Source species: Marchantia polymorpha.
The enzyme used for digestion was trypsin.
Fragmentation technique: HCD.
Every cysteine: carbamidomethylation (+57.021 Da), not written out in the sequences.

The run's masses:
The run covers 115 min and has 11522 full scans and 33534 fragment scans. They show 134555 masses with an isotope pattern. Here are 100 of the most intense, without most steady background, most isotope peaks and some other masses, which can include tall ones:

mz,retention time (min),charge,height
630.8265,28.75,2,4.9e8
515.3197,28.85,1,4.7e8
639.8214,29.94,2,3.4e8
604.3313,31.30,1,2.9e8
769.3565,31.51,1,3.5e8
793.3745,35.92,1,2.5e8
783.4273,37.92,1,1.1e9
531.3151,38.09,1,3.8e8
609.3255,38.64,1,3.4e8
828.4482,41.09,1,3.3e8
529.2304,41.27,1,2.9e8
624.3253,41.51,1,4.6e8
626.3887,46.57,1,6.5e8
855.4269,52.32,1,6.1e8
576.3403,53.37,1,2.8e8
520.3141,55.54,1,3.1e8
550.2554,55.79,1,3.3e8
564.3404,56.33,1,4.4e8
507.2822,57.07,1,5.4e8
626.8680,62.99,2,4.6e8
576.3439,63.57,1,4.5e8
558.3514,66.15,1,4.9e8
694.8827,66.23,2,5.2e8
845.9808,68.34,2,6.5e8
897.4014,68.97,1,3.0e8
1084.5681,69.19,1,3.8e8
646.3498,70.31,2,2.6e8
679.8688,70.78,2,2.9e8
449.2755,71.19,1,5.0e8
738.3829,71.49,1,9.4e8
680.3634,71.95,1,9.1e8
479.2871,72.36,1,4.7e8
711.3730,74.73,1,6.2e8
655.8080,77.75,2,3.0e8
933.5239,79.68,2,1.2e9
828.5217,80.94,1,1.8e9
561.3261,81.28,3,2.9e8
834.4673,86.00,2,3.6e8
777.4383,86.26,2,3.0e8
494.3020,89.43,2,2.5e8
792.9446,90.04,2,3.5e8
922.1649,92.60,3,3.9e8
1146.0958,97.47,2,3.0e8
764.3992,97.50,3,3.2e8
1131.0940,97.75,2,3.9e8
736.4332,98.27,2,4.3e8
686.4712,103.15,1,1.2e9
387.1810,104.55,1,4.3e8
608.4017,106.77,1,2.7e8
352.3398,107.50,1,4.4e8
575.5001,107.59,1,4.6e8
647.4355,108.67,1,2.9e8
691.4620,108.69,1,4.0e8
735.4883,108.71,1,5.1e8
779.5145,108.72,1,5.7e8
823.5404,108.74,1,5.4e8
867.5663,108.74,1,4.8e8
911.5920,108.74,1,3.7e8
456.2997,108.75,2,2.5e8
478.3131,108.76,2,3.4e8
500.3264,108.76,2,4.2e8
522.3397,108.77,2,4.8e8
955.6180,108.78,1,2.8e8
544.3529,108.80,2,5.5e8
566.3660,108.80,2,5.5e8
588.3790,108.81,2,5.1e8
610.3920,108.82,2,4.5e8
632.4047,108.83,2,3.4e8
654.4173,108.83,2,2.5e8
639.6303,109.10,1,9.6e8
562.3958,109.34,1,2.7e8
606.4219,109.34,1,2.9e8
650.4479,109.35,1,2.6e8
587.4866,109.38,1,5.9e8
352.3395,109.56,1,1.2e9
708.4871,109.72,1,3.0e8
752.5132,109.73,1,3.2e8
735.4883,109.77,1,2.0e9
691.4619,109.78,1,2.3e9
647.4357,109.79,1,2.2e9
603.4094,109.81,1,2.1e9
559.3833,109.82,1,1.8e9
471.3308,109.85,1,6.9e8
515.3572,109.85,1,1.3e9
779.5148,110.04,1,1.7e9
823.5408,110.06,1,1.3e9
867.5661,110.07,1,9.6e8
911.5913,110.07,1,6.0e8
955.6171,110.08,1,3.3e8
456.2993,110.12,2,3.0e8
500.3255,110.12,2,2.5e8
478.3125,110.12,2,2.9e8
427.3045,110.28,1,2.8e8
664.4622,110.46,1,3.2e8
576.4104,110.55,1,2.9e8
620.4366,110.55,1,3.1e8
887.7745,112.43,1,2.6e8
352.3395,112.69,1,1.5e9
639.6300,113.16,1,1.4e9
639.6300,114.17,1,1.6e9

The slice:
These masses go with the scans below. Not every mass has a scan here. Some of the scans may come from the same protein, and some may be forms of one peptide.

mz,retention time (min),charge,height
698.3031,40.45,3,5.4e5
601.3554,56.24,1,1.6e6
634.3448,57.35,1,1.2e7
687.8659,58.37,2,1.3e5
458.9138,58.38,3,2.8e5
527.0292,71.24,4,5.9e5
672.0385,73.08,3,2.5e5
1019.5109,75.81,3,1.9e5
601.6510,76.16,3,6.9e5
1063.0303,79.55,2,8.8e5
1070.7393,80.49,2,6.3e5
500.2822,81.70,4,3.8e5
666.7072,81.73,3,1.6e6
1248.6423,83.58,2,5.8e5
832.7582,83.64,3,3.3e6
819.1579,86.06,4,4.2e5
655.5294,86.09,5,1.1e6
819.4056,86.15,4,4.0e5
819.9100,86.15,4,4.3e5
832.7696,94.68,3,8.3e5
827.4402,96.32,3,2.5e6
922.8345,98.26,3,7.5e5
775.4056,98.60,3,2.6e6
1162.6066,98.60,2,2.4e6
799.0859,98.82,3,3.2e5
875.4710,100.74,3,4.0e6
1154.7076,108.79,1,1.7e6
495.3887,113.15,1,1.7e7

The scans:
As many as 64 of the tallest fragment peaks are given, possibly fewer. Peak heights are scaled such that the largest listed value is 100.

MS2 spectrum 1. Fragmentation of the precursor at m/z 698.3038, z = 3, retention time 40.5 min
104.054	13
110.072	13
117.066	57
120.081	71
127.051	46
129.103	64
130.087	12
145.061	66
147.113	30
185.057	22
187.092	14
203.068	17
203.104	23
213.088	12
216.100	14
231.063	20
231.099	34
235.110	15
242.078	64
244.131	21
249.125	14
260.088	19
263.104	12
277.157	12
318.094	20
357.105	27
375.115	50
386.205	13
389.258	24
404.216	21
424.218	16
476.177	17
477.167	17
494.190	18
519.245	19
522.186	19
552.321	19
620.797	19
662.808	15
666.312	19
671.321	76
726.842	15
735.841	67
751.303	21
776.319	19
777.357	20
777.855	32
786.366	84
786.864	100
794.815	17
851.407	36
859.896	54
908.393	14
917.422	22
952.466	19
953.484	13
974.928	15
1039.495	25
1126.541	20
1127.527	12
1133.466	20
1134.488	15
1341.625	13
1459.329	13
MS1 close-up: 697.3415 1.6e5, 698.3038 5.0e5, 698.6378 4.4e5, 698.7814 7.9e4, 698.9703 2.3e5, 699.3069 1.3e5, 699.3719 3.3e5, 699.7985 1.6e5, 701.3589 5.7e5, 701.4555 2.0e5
Fragment ions: a2 = 117.066 | F immonium = 120.081 | b2-H2O = 127.051 | y1-H2O = 129.103 | y1-NH3 = 130.087 | b2 = 145.061 | y1 = 147.113 | internal SD-H2O = 185.057 | internal SD = 203.068 | internal TE-CO = 203.104 | internal TE-H2O = 213.088 | internal TN = 216.100 | internal DD = 231.063 | internal TE = 231.099 | internal DF-CO = 235.110 | b3-H2O = 242.078 | internal FT = 249.125 | b3 = 260.088 | internal DF = 263.104 | internal SDD = 318.094 | b4-H2O = 357.105 | b4 = 375.115 | y3-H2O = 386.205 | y3 = 404.216 | a5 = 494.190 | y4 = 519.245 | b5 = 522.186 | y11^2+ = 620.797 | y12-NH3^2+ = 662.808 | y5 = 666.312 | y12^2+ = 671.321 | y13-H2O^2+ = 726.842 | y13^2+ = 735.841 | y14-H2O^2+ = 777.357 | y14-NH3^2+ = 777.855 | y14^2+ = 786.366 | y14^2+ isotope = 786.864 | y15^2+ = 859.896 | y16^2+ = 917.422 | y8 = 952.466 | y17^2+ = 974.928 | y10 = 1126.541 | y12 = 1341.625
Assignment: GSDDFTETNSSTGKFDQEK
How sure: 0.99
Close rivals: n/a

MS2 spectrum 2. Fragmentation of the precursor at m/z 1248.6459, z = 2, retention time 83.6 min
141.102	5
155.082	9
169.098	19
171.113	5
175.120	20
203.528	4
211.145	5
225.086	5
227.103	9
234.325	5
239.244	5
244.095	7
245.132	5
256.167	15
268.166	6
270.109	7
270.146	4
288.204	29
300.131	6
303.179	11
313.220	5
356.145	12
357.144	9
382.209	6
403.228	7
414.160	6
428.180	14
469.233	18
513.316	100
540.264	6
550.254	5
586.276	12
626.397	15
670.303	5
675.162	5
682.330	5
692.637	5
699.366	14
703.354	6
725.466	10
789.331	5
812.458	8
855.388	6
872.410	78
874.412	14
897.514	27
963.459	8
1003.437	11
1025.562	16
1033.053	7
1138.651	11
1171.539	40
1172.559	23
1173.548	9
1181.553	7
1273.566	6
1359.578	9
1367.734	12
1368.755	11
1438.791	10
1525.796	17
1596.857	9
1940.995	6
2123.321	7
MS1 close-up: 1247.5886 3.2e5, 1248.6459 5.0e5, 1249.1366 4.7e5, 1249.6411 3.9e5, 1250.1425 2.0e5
Fragment ions: y1 = 175.120 | b3 = 244.095 | y2 = 303.179 | internal PEE = 356.145 | b5-H2O = 414.160 | y4 = 513.316 | internal PEELA = 540.264 | y5 = 626.397 | y6 = 725.466 | y8 = 897.514 | y9 = 1025.562 | y19^2+ = 1033.053 | y10 = 1138.651 | y13 = 1438.791 | y15 = 1596.857
Assignment: AGDSTPEELASATQLQGDVLPIQR
How sure: 0.90
Close rivals: n/a

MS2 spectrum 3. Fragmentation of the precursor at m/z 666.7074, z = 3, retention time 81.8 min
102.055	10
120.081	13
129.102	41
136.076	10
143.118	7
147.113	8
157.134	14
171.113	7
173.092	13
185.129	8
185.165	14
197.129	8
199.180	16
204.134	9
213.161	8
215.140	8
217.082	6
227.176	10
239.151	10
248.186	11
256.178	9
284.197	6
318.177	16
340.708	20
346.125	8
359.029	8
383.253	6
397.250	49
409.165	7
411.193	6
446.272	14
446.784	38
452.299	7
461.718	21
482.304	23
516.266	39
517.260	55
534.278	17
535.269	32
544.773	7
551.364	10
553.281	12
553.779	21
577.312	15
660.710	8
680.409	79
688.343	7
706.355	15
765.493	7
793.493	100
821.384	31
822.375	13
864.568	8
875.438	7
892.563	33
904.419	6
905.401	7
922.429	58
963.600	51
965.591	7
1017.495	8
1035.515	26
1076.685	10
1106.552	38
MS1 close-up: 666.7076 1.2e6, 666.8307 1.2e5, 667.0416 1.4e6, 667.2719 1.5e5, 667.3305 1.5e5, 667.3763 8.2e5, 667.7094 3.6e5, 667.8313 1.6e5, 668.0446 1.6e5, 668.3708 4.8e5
Fragment ions: E immonium = 102.055 | b2-NH3^2+ = 120.081 | y1-H2O = 129.102 | internal VA-CO = 143.118 | y1 = 147.113 | internal AL-CO = 157.134 | internal VA = 171.113 | internal AL = 185.129 | internal LV-CO = 185.165 | internal PV = 197.129 | y2 = 204.134 | internal LV = 213.161 | internal LT = 215.140 | internal TD = 217.082 | b2-NH3 = 239.151 | b2 = 256.178 | internal LVA = 284.197 | y3 = 318.177 | b6^2+ = 340.708 | internal TDE = 346.125 | b7^2+ = 397.250 | y7^2+ = 411.193 | y4 = 446.272 | b8^2+ = 446.784 | b4 = 452.299 | y8^2+ = 461.718 | b9^2+ = 482.304 | y10-H2O^2+ = 544.773 | b5 = 551.364 | y10^2+ = 553.779 | y5 = 577.312 | precursor-H2O^3+ = 660.710 | b6 = 680.409 | y6-H2O = 688.343 | y6 = 706.355 | a7 = 765.493 | b7 = 793.493 | y7 = 821.384 | a8 = 864.568 | b8 = 892.563 | y8-H2O = 904.419 | y8-NH3 = 905.401 | y8 = 922.429 | b9 = 963.600 | y9-H2O = 1017.495 | y9 = 1035.515 | b10 = 1076.685 | y10 = 1106.552
Assignment: VRPVVELVALTDEMKNGK
How sure: 0.99
Close rivals: n/a

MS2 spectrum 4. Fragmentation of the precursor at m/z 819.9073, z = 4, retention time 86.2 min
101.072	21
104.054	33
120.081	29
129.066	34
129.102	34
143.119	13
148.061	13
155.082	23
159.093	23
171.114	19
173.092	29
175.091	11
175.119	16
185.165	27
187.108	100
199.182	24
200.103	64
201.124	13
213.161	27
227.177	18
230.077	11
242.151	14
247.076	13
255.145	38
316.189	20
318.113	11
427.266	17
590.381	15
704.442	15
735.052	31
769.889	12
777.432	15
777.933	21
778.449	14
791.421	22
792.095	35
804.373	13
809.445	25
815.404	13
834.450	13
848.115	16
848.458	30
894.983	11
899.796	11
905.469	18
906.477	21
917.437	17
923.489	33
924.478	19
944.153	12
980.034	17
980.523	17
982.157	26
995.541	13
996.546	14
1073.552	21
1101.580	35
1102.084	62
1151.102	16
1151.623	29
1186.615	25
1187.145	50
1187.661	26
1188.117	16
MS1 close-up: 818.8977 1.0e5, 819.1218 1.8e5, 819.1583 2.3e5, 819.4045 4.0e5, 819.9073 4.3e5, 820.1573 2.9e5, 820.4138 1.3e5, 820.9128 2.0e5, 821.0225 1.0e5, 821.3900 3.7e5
Fragment ions: a2 = 101.072 | M immonium = 104.054 | F immonium = 120.081 | b2 = 129.066 | W immonium = 159.093 | y1 = 175.119 | b3 = 200.103 | internal GDG = 230.077 | internal GIA = 242.151 | internal AMD = 318.113 | y6 = 777.432 | y21^3+ = 791.421 | y7 = 834.450 | y23^3+ = 848.115 | y15^2+ = 894.983 | y25^3+ = 905.469 | y16^2+ = 923.489 | y17^2+ = 980.034 | y27^3+ = 982.157 | y19^2+ = 1101.580 | y19^2+ isotope = 1102.084 | y20^2+ = 1151.102 | y21^2+ = 1186.615
Assignment: AGAMDN(+0.98)GDGIAVGWLGHAVFKDKEGNELFVR at M+2
How sure: 0.85
Close rivals: none of these (confidence 0.15)

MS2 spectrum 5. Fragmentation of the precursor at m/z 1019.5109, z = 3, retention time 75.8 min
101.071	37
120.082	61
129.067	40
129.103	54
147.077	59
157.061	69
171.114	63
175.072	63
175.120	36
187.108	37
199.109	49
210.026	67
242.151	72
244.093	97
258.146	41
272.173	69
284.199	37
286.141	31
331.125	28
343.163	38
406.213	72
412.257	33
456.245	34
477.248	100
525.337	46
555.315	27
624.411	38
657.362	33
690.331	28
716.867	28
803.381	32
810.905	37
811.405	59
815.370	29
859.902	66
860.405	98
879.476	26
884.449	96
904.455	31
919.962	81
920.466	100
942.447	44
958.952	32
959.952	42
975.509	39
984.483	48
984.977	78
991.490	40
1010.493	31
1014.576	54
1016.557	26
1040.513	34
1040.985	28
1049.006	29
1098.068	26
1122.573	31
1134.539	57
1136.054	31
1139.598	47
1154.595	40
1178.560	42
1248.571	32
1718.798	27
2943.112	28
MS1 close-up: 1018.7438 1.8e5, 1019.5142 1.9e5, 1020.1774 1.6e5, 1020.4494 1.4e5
Fragment ions: Q immonium = 101.071 | y1-H2O = 129.103 | b2 = 171.114 | y2-NH3 = 258.146 | b3 = 284.199 | internal PTS = 286.141 | internal SQD = 331.125 | internal PTSG = 343.163 | y3 = 406.213 | b4 = 412.257 | internal QLVD = 456.245 | y4 = 477.248 | b5 = 525.337 | b6 = 624.411 | y16^2+ = 859.902 | y16^2+ isotope = 860.405 | y8 = 904.455 | y18^2+ = 958.952 | y9 = 991.490 | b11-NH3 = 1122.573 | b11 = 1139.598 | y11 = 1248.571 | y16 = 1718.798
Assignment: AVIQLVDNGQTPTPTSGQEQSQDALAMQK at M+1
How sure: 0.85
Close rivals: none of these (confidence 0.15)

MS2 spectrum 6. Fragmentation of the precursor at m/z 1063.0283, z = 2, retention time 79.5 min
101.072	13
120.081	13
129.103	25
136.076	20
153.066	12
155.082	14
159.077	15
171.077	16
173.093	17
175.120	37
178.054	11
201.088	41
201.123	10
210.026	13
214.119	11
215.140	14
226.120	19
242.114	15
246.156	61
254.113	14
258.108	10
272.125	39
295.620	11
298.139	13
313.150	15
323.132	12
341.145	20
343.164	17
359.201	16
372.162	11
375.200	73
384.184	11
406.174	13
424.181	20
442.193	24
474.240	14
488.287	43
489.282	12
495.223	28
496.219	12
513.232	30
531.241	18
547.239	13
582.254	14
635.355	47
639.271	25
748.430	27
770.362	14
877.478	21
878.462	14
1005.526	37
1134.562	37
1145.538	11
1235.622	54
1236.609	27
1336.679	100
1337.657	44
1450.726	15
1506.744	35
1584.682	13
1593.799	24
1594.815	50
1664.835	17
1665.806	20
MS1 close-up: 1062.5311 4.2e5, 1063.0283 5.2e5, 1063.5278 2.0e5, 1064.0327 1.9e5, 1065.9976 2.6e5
Fragment ions: Q immonium = 101.072 | F immonium = 120.081 | internal AS = 159.077 | a2 = 173.093 | y1 = 175.120 | b2 = 201.088 | internal LT = 215.140 | y2 = 246.156 | b3-H2O = 254.113 | internal EQ = 258.108 | b3 = 272.125 | b4-H2O = 341.145 | y3 = 375.200 | b5-H2O = 442.193 | y4 = 488.287 | b6-H2O = 513.232 | b6 = 531.241 | y5 = 635.355 | y6 = 748.430 | b9-H2O = 770.362 | y7 = 877.478 | y8 = 1005.526 | y9 = 1134.562 | y10 = 1235.622 | y11 = 1336.679 | y14 = 1593.799 | y14 isotope = 1594.815 | y15 = 1664.835
Assignment: EAASTASGLTTEQELFIEAR at M+1
How sure: 0.99
Close rivals: n/a

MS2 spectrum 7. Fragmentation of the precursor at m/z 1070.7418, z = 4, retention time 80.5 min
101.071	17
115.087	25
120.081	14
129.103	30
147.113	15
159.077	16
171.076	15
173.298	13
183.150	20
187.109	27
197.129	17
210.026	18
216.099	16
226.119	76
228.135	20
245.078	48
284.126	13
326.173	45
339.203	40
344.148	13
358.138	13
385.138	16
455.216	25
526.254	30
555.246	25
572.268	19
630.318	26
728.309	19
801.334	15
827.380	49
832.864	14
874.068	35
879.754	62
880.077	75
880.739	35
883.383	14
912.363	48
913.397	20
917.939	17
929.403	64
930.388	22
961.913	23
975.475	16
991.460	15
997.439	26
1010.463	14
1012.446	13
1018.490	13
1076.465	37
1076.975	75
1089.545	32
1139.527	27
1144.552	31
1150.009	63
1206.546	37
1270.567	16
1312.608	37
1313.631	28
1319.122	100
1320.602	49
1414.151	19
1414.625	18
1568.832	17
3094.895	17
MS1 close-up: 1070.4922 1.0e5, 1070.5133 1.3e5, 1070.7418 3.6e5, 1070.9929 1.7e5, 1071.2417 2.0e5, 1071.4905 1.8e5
Fragment ions: none made
Assignment: unassigned

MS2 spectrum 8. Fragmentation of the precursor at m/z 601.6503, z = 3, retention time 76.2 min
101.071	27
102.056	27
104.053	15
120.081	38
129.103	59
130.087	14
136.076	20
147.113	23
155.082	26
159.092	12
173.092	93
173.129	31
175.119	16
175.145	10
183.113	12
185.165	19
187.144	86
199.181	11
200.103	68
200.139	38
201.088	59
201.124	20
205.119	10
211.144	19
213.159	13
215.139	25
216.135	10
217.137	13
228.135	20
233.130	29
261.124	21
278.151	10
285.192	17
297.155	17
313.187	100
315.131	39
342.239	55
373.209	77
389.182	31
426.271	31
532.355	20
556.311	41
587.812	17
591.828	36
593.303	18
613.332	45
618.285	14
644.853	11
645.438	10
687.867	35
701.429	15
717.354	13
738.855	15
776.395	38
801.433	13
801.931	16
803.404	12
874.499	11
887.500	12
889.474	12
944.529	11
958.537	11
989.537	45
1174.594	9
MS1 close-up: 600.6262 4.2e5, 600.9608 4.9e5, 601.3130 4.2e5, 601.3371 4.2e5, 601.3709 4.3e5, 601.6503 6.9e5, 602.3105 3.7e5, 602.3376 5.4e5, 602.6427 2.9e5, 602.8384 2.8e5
Fragment ions: E immonium = 102.056 | y1-H2O = 129.103 | y1-NH3 = 130.087 | y1 = 147.113 | W immonium = 159.092 | a2 = 173.092 | b2 = 201.088 | b3 = 315.131 | y3 = 373.209 | internal SKIP = 426.271 | y10^2+ = 587.812 | y12^2+ = 687.867 | y14^2+ = 801.433 | y14^2+ isotope = 801.931 | y7 = 887.500 | y8 = 958.537
Assignment: AENLSLSEAWSKIPEK at M+1
How sure: 0.99
Close rivals: n/a

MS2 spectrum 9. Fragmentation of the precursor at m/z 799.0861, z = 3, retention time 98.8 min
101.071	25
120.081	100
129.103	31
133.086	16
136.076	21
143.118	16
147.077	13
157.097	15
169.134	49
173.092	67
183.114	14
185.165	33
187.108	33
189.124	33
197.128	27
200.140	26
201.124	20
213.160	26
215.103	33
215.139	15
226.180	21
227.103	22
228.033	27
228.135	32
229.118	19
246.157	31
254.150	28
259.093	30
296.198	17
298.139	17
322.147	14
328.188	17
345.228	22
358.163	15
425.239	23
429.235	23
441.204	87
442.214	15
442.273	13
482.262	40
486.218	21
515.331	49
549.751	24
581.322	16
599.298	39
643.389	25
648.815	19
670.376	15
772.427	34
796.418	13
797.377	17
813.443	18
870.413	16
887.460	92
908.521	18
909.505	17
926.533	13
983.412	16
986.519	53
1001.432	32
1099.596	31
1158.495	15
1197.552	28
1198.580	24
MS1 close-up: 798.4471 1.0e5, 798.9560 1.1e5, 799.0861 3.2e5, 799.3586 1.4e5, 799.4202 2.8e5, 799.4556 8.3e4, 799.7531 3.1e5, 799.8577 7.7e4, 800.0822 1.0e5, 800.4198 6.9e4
Fragment ions: Q immonium = 101.071 | F immonium = 120.081 | y2 = 246.157 | internal PVV = 296.198 | internal LVD = 328.188 | y3 = 345.228 | y5 = 515.331 | y6 = 643.389 | y7 = 772.427 | y15-NH3^2+ = 813.443 | y8 = 887.460 | y9 = 986.519 | b8 = 1001.432 | y10 = 1099.596 | b10 = 1197.552
Assignment: MPTFFETFPVVLVDEQGIVRA
How sure: 0.99
Close rivals: n/a

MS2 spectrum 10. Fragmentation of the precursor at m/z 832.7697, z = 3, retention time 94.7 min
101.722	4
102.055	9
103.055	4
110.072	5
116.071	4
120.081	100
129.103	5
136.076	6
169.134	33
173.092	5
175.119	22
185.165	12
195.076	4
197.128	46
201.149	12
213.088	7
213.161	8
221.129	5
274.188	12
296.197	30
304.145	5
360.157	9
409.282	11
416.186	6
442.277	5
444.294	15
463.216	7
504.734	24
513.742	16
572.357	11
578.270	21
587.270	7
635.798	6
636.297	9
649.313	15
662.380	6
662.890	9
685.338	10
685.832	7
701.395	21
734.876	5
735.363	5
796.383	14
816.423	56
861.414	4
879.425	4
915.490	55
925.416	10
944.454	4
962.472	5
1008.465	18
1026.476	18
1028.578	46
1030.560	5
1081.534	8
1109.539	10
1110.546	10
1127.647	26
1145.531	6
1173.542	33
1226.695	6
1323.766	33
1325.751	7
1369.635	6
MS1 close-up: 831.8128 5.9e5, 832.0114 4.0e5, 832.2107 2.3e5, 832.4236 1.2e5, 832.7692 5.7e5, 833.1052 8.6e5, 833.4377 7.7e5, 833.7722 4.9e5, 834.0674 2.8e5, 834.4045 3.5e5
Fragment ions: E immonium = 102.055 | F immonium = 120.081 | internal PV-CO = 169.134 | y1 = 175.119 | internal VL-CO = 185.165 | internal PV = 197.128 | internal VL = 213.161 | y2 = 274.188 | internal PVV = 296.197 | b2 = 304.145 | internal PVVL = 409.282 | y4 = 444.294 | b7^2+ = 463.216 | b8-H2O^2+ = 504.734 | b8^2+ = 513.742 | y5 = 572.357 | b9-H2O^2+ = 578.270 | b9^2+ = 587.270 | b10^2+ = 635.798 | b10^2+ isotope = 636.297 | b5 = 649.313 | y12^2+ = 662.380 | b11^2+ = 685.338 | y6 = 701.395 | b12^2+ = 734.876 | b6 = 796.383 | y7 = 816.423 | y8 = 915.490 | b7 = 925.416 | b8-CH4SO = 962.472 | b8-H2O = 1008.465 | b8 = 1026.476 | y9 = 1028.578 | b9-CH4SO = 1109.539 | b9-CH4SO isotope = 1110.546 | y10 = 1127.647 | b9 = 1173.542 | y11 = 1226.695 | y12 = 1323.766
Assignment: RM(+15.99)PTFFETFPVVLVDEQGIVR
How sure: 0.99
Close rivals: n/a

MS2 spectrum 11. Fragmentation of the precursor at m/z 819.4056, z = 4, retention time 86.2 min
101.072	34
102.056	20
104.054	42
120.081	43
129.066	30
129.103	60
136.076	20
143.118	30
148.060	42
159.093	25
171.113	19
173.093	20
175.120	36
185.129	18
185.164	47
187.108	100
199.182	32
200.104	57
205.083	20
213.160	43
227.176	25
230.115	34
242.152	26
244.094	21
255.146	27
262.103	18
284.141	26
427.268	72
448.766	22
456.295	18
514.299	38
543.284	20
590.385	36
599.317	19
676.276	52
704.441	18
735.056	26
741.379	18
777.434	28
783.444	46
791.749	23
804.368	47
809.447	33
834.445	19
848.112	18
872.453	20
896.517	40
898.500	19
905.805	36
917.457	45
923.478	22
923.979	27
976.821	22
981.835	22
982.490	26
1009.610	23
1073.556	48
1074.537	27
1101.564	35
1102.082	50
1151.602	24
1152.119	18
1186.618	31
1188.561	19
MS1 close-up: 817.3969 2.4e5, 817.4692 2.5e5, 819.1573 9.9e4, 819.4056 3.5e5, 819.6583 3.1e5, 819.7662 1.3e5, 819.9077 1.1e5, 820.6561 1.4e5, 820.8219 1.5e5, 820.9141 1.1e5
Fragment ions: a2 = 101.072 | E immonium = 102.056 | M immonium = 104.054 | F immonium = 120.081 | b2 = 129.066 | W immonium = 159.093 | y1 = 175.120 | b3 = 200.104 | y12^2+ = 741.379 | y6 = 777.434 | y7 = 834.445 | y23^3+ = 848.112 | y16^2+ = 923.478 | y16^2+ isotope = 923.979 | y9-H2O = 1073.556 | y9-NH3 = 1074.537 | y19^2+ = 1101.564 | y21^2+ = 1186.618
Assignment: AGAMDN(+0.98)GDGIAVGWLGHAVFKDKEGNELFVR
How sure: 0.85
Close rivals: none of these (confidence 0.15)

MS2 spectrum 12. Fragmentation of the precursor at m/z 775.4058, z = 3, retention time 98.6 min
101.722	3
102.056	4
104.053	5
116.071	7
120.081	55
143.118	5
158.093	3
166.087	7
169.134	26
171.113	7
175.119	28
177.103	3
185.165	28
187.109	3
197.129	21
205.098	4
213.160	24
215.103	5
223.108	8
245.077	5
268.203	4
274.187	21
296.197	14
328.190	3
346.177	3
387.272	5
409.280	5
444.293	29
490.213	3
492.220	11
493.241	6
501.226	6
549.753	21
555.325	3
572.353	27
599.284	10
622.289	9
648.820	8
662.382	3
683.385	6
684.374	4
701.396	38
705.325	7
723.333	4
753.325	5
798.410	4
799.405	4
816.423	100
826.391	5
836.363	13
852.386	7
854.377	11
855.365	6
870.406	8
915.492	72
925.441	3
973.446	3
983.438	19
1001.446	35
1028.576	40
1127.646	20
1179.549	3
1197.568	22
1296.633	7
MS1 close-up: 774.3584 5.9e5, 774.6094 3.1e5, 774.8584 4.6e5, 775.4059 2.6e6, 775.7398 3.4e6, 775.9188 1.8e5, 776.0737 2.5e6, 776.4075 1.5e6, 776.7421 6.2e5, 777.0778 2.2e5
Compared with scan 9, this peptide measures about 71.04 Da lighter. The peaks in common include scan 9's b8 and b10. Moved by the same mass: scan 9's y2 to 175.119 (y1 here), y3 to 274.187 (y2 here), y5 to 444.293 (y4 here), y6 to 572.353 (y5 here), y7 to 701.396 (y6 here).
Fragment ions: E immonium = 102.056 | M immonium = 104.053 | F immonium = 120.081 | internal GI-CO = 143.118 | y1-NH3 = 158.093 | internal PV-CO = 169.134 | internal GI = 171.113 | y1 = 175.119 | internal VL-CO = 185.165 | internal VD-CO = 187.109 | internal PV = 197.129 | internal VL = 213.160 | internal VD = 215.103 | internal DE = 245.077 | y2 = 274.187 | internal PVV = 296.197 | internal LVD = 328.190 | internal PTF = 346.177 | y3 = 387.272 | internal PVVL = 409.280 | y4 = 444.293 | y5-NH3 = 555.325 | y5 = 572.353 | internal PTFFE = 622.289 | y12^2+ = 662.382 | y6-H2O = 683.385 | y6-NH3 = 684.374 | y6 = 701.396 | internal PTFFET = 723.333 | b6 = 753.325 | y7-H2O = 798.410 | y7 = 816.423 | b7-H2O = 836.363 | b7 = 854.377 | y8 = 915.492 | a8 = 973.446 | b8-H2O = 983.438 | b8 = 1001.446 | y9 = 1028.576 | y10 = 1127.646 | b10-H2O = 1179.549 | b10 = 1197.568 | b11 = 1296.633
Assignment: MPTFFETFPVVLVDEQGIVR
How sure: 0.99
Close rivals: n/a

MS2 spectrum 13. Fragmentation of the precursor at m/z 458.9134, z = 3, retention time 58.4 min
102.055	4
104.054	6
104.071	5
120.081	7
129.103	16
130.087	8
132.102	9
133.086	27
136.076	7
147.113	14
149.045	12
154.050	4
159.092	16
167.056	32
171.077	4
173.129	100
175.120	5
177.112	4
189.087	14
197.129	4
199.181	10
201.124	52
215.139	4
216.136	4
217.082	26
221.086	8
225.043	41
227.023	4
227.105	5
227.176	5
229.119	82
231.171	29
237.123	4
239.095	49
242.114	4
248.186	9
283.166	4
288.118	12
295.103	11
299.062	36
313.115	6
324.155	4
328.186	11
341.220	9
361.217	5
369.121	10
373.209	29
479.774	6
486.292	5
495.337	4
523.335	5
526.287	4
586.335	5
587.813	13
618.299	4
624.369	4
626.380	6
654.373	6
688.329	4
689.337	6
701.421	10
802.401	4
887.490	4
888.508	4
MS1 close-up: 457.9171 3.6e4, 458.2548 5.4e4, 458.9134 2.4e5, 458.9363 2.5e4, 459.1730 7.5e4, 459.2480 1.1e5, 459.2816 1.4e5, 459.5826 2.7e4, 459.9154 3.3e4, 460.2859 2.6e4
Fragment ions: E immonium = 102.055 | y1-H2O = 129.103 | y1-NH3 = 130.087 | y1 = 147.113 | W immonium = 159.092 | a2 = 173.129 | b2 = 201.124 | internal SEA = 288.118 | y3 = 373.209 | y8^2+ = 479.774 | y4 = 486.292 | y10^2+ = 587.813 | y6 = 701.421 | y7 = 887.490
Assignment: SLSEAWSKIPEK
How sure: 0.99
Close rivals: n/a

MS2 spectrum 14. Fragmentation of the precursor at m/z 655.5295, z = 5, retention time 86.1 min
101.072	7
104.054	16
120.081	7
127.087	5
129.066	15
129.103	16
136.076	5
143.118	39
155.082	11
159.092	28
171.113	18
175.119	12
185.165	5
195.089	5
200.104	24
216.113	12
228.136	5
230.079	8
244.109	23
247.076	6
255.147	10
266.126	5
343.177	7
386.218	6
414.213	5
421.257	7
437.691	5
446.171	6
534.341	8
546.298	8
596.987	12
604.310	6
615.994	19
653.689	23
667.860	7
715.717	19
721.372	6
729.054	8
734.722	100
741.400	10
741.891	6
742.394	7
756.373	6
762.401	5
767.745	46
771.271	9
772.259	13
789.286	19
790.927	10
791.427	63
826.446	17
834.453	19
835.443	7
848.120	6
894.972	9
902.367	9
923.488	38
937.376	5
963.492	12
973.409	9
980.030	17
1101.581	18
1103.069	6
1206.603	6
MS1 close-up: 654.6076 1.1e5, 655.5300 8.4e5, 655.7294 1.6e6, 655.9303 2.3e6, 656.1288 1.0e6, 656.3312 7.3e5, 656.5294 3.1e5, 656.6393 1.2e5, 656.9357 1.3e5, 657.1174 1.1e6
Compared with scan 11, this peptide measures about 0.98 Da lighter. The peaks in common include that scan's b2, b3, y1, y7, y16^2+, y19^2+ and y23^3+.
Fragment ions: a2 = 101.072 | M immonium = 104.054 | F immonium = 120.081 | b2 = 129.066 | internal GI-CO = 143.118 | W immonium = 159.092 | internal GI = 171.113 | y1 = 175.119 | internal GH = 195.089 | b3 = 200.104 | internal GW-CO = 216.113 | internal AVG = 228.136 | internal DN = 230.079 | internal GW = 244.109 | internal MD = 247.076 | internal GHA = 266.126 | internal VGW = 343.177 | internal AVGW = 414.213 | y3 = 421.257 | b5 = 446.171 | y4 = 534.341 | y9^2+ = 546.298 | y15^3+ = 596.987 | y16^3+ = 615.994 | y17^3+ = 653.689 | y11^2+ = 667.860 | y18^3+ = 715.717 | y19^3+ = 734.722 | y12^2+ = 741.400 | y20^3+ = 767.745 | b9-H2O = 771.271 | b9-NH3 = 772.259 | b9 = 789.286 | y13^2+ = 790.927 | y21^3+ = 791.427 | y14^2+ = 826.446 | y7 = 834.453 | y23^3+ = 848.120 | y15^2+ = 894.972 | b10 = 902.367 | y16^2+ = 923.488 | y8 = 963.492 | b11 = 973.409 | y17^2+ = 980.030 | y19^2+ = 1101.581
Assignment: AGAMDNGDGIAVGWLGHAVFKDKEGNELFVR
How sure: 0.99
Close rivals: n/a

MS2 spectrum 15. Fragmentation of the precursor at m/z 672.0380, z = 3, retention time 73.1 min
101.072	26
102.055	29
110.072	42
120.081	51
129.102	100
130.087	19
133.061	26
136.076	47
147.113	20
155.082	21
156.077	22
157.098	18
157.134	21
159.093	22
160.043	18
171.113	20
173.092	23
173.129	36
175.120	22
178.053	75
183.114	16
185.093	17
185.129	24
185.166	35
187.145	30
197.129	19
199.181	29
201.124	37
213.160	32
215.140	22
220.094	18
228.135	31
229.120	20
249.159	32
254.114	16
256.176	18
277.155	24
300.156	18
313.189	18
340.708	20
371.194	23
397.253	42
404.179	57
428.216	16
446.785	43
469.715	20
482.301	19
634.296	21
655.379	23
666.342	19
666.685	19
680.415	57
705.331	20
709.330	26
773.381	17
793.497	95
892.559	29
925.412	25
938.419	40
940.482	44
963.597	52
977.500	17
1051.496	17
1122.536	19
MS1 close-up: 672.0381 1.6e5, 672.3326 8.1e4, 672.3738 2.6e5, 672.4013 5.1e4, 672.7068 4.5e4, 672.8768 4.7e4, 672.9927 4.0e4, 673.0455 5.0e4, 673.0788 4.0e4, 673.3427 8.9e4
Compared with scan 3, this peptide measures about 15.99 Da heavier. Shared peaks include that scan's b6^2+, b7, b7^2+, b8, b8^2+, b9, b9^2+ and y1. Moved by the same mass, divided by the ion's charge: that scan's y8 to 938.419, y8^2+ to 469.715, y9 to 1051.496, y10 to 1122.536.
Fragment ions: E immonium = 102.055 | b2-NH3^2+ = 120.081 | y1-H2O = 129.102 | y1-NH3 = 130.087 | y1 = 147.113 | b2 = 256.176 | b6^2+ = 340.708 | b7^2+ = 397.253 | b8^2+ = 446.785 | y8^2+ = 469.715 | b9^2+ = 482.301 | b6 = 680.415 | y6-NH3 = 705.331 | y7-CH4SO = 773.381 | b7 = 793.497 | b8 = 892.559 | y8 = 938.419 | b9 = 963.597 | y9 = 1051.496 | y10 = 1122.536
Assignment: VRPVVELVALTDEM(+15.99)KNGK
How sure: 0.90
Close rivals: n/a

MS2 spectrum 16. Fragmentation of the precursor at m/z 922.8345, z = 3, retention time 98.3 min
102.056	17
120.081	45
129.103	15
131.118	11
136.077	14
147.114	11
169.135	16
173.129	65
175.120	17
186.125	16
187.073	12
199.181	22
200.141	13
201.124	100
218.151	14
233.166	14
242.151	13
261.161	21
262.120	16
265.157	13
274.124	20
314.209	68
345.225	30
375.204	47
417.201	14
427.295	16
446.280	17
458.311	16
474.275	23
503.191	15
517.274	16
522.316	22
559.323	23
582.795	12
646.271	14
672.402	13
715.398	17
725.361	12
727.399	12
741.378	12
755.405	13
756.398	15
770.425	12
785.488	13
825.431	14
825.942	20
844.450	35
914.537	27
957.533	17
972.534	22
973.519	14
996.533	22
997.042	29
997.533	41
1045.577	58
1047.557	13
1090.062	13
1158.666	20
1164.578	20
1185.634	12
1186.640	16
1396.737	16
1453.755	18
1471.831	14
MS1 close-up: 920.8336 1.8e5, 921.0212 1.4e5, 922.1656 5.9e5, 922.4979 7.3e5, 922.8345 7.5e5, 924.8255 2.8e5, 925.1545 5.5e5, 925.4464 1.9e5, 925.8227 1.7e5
Fragment ions: none made
Assignment: unidentified

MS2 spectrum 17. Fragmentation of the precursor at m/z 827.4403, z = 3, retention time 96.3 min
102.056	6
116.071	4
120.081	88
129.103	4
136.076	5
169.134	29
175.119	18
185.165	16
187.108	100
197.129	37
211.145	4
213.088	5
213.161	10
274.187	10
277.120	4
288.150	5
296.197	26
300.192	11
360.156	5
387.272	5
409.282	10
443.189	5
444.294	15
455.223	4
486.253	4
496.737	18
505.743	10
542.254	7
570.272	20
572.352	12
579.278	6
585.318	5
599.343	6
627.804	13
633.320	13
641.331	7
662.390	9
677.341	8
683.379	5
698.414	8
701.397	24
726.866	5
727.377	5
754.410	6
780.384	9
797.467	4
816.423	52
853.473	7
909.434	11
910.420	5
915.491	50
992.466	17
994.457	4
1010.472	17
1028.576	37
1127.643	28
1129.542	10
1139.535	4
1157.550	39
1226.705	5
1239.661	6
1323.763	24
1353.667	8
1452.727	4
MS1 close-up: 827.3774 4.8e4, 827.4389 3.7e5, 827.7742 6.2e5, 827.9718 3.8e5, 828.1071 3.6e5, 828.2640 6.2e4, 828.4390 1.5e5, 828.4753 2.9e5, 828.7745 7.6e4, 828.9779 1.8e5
Against scan 10, this peptide measures about 15.99 Da lighter. The peaks in common include that scan's y6, y7, y8, y9, y10, y11, y12 and y12^2+. Shifted by that mass, divided by the ion's charge: scan 10's b2 to 288.150, b5 to 633.320, b6 to 780.384, b7 to 909.434, b7^2+ to 455.223.
Fragment ions: E immonium = 102.056 | F immonium = 120.081 | internal PV-CO = 169.134 | y1 = 175.119 | internal VL-CO = 185.165 | internal PV = 197.129 | internal VL = 213.161 | y2 = 274.187 | internal FE = 277.120 | b2 = 288.150 | internal PVV = 296.197 | y3 = 387.272 | internal PVVL = 409.282 | y4 = 444.294 | b7^2+ = 455.223 | b4 = 486.253 | b8-H2O^2+ = 496.737 | b8^2+ = 505.743 | b9-H2O^2+ = 570.272 | y5 = 572.352 | b9^2+ = 579.278 | b10^2+ = 627.804 | b5 = 633.320 | y12^2+ = 662.390 | b11^2+ = 677.341 | y6-H2O = 683.379 | y6 = 701.397 | b12^2+ = 726.866 | b6 = 780.384 | y7 = 816.423 | b7 = 909.434 | y8 = 915.491 | b8-H2O = 992.466 | b8 = 1010.472 | y9 = 1028.576 | y10 = 1127.643 | b9-H2O = 1139.535 | b9 = 1157.550 | y11 = 1226.705 | y12 = 1323.763 | b11 = 1353.667 | b12 = 1452.727
Assignment: RMPTFFETFPVVLVDEQGIVR
How sure: 0.99
Close rivals: n/a

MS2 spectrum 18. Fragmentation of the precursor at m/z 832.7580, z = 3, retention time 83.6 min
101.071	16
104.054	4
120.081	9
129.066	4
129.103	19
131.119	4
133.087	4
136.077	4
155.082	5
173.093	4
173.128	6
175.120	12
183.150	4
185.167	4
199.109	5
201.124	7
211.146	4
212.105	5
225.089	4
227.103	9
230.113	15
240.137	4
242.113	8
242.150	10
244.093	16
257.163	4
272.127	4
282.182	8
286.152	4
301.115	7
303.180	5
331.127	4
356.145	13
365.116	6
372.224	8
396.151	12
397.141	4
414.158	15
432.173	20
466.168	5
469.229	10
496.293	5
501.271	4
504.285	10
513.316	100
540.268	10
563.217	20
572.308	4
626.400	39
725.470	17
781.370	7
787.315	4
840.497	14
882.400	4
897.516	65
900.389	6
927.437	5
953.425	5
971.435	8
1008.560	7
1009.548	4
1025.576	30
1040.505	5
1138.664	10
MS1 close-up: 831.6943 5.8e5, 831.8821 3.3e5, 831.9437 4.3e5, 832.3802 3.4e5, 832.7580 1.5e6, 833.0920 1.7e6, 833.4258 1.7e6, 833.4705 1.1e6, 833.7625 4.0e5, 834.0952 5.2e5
The same neutral mass as scan 2, at another charge and at about the same time. The peaks in common include scan 2's y1, y2, y4, y5, y6, y8, y9 and y10.
Fragment ions: a2 = 101.071 | b2 = 129.066 | internal AT-H2O = 155.082 | internal AT = 173.093 | y1 = 175.120 | internal LP-CO = 183.150 | internal TP = 199.109 | internal LP = 211.146 | internal TQ-H2O = 212.105 | internal PE = 227.103 | internal TQ = 230.113 | internal QL = 242.150 | b3 = 244.093 | y4^2+ = 257.163 | internal GDV = 272.127 | y2-NH3 = 286.152 | internal QGD = 301.115 | y2 = 303.180 | b4 = 331.127 | internal PEE = 356.145 | b5 = 432.173 | internal PEEL = 469.229 | y4-NH3 = 496.293 | y9-H2O^2+ = 504.285 | y4 = 513.316 | internal PEELA = 540.268 | y5 = 626.400 | y6 = 725.470 | b8 = 787.315 | y7 = 840.497 | y8 = 897.516 | b9 = 900.389 | b10-H2O = 953.425 | b10 = 971.435 | y9-NH3 = 1008.560 | y9 = 1025.576 | y10 = 1138.664
Assignment: AGDSTPEELASATQLQGDVLPIQR
How sure: 0.99
Close rivals: n/a

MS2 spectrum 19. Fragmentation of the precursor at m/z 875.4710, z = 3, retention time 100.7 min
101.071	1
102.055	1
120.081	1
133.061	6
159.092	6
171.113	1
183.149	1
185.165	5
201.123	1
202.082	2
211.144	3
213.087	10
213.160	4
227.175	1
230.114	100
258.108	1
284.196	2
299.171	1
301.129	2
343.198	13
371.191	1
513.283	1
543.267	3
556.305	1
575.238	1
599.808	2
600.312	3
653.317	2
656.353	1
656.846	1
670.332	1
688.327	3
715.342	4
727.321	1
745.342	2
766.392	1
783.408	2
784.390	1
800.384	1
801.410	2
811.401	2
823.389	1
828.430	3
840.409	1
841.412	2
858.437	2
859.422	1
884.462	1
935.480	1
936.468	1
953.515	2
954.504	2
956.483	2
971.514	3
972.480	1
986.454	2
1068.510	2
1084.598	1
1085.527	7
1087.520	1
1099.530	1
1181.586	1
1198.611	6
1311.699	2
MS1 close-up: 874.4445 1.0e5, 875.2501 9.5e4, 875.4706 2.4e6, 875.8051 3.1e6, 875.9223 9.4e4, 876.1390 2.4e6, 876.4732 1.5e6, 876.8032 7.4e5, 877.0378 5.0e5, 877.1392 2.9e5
Fragment ions: none made
Assignment: no peptide assigned

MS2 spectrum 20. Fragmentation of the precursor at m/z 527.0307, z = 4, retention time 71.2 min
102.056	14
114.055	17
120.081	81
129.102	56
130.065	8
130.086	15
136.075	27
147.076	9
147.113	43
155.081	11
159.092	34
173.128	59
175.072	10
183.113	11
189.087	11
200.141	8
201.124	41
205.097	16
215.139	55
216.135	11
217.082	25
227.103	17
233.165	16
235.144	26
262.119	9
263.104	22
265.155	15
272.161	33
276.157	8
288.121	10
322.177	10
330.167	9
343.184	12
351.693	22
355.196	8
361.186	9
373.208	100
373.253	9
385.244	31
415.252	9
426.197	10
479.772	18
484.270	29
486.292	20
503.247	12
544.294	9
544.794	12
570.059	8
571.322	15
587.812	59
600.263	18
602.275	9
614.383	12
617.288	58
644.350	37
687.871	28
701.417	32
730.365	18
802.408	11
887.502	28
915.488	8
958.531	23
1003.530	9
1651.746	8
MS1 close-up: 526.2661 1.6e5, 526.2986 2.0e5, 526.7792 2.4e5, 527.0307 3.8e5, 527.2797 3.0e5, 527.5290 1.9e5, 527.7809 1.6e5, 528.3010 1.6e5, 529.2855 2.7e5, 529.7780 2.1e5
Fragment ions: E immonium = 102.056 | y1-H2O = 129.102 | y1-NH3 = 130.086 | a2 = 147.076 | y1 = 147.113 | W immonium = 159.092 | internal LS-CO = 173.128 | b2 = 175.072 | internal LS-H2O = 183.113 | internal SE-CO = 189.087 | internal KA = 200.141 | internal LS = 201.124 | internal SK = 216.135 | internal SE = 217.082 | internal PE = 227.103 | y2 = 276.157 | internal SEA = 288.121 | internal LSE = 330.167 | y3-H2O = 355.196 | y3 = 373.208 | y8^2+ = 479.772 | y4 = 486.292 | b5 = 503.247 | y9^2+ = 544.294 | y9^2+ isotope = 544.794 | y10^2+ = 587.812 | b6-NH3 = 600.263 | y5 = 614.383 | b6 = 617.288 | y11^2+ = 644.350 | y12^2+ = 687.871 | y6 = 701.417 | b7 = 730.365 | y7 = 887.502 | y8 = 958.531
Assignment: SSKAENLSLSEAWSKIPEK at M+1
How sure: 0.99
Close rivals: n/a

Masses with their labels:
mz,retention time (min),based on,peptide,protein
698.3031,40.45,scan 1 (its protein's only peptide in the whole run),GSDDFTETNSSTGKFDQEK,Uncharacterized protein (A0AAF6BUS3) (rests on one peptide)
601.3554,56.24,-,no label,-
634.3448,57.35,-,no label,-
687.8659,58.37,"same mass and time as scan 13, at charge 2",SLSEAWSKIPEK,psbB
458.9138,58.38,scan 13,SLSEAWSKIPEK,psbB
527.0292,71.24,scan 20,SSKAENLSLSEAWSKIPEK at M+1,psbB
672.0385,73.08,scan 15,VRPVVELVALTDEM(+15.99)KNGK,60S ribosomal protein L13 (A0A2R6WVD2)
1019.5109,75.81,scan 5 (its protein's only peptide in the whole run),AVIQLVDNGQTPTPTSGQEQSQDALAMQK at M+1,Uncharacterized protein (A0AAF6BUS3) (rests on one peptide)
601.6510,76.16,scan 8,AENLSLSEAWSKIPEK at M+1,psbB
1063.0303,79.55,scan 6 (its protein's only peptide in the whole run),EAASTASGLTTEQELFIEAR at M+1,Uncharacterized protein (A0AAF6BUS3) (rests on one peptide)
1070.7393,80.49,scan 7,no label,-
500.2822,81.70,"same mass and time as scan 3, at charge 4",VRPVVELVALTDEMKNGK,60S ribosomal protein L13 (A0A2R6WVD2)
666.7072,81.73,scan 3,VRPVVELVALTDEMKNGK,60S ribosomal protein L13 (A0A2R6WVD2)
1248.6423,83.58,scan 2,AGDSTPEELASATQLQGDVLPIQR,60S ribosomal protein L13 (A0A2R6WVD2)
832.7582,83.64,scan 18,AGDSTPEELASATQLQGDVLPIQR,60S ribosomal protein L13 (A0A2R6WVD2)
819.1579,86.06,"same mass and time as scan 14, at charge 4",AGAMDNGDGIAVGWLGHAVFKDKEGNELFVR,psbB
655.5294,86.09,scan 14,AGAMDNGDGIAVGWLGHAVFKDKEGNELFVR,psbB
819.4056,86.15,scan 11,AGAMDN(+0.98)GDGIAVGWLGHAVFKDKEGNELFVR,psbB
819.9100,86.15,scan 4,AGAMDN(+0.98)GDGIAVGWLGHAVFKDKEGNELFVR at M+2,psbB
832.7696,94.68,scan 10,RM(+15.99)PTFFETFPVVLVDEQGIVR,psbB
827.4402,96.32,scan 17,RMPTFFETFPVVLVDEQGIVR,psbB
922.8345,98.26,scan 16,no label,-
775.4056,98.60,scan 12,MPTFFETFPVVLVDEQGIVR,psbB
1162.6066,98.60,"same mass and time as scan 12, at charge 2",MPTFFETFPVVLVDEQGIVR,psbB
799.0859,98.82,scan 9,MPTFFETFPVVLVDEQGIVRA,psbB
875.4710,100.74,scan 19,no label,-
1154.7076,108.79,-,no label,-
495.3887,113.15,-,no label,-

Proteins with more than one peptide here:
- Scans 1, 5 and 6: 3 peptides of Uncharacterized protein (Mp_7g00530, A0AAF6BUS3). These scans cover residues 79-97, 185-213 and 366-385 of its 462 residues.
- Scans 2, 3, 15 and 18: 2 peptides of 60S ribosomal protein L13 (MARPO_0055s0071, A0A2R6WVD2). These scans cover residues 135-176 of its 207 residues.
- Scans 4, 8, 9, 10, 11, 12, 13, 14, 17 and 20: 7 peptides of Photosystem II CP47 reaction center protein (psbB, P06412). These scans cover residues 290-308 and 327-379 of its 508 residues.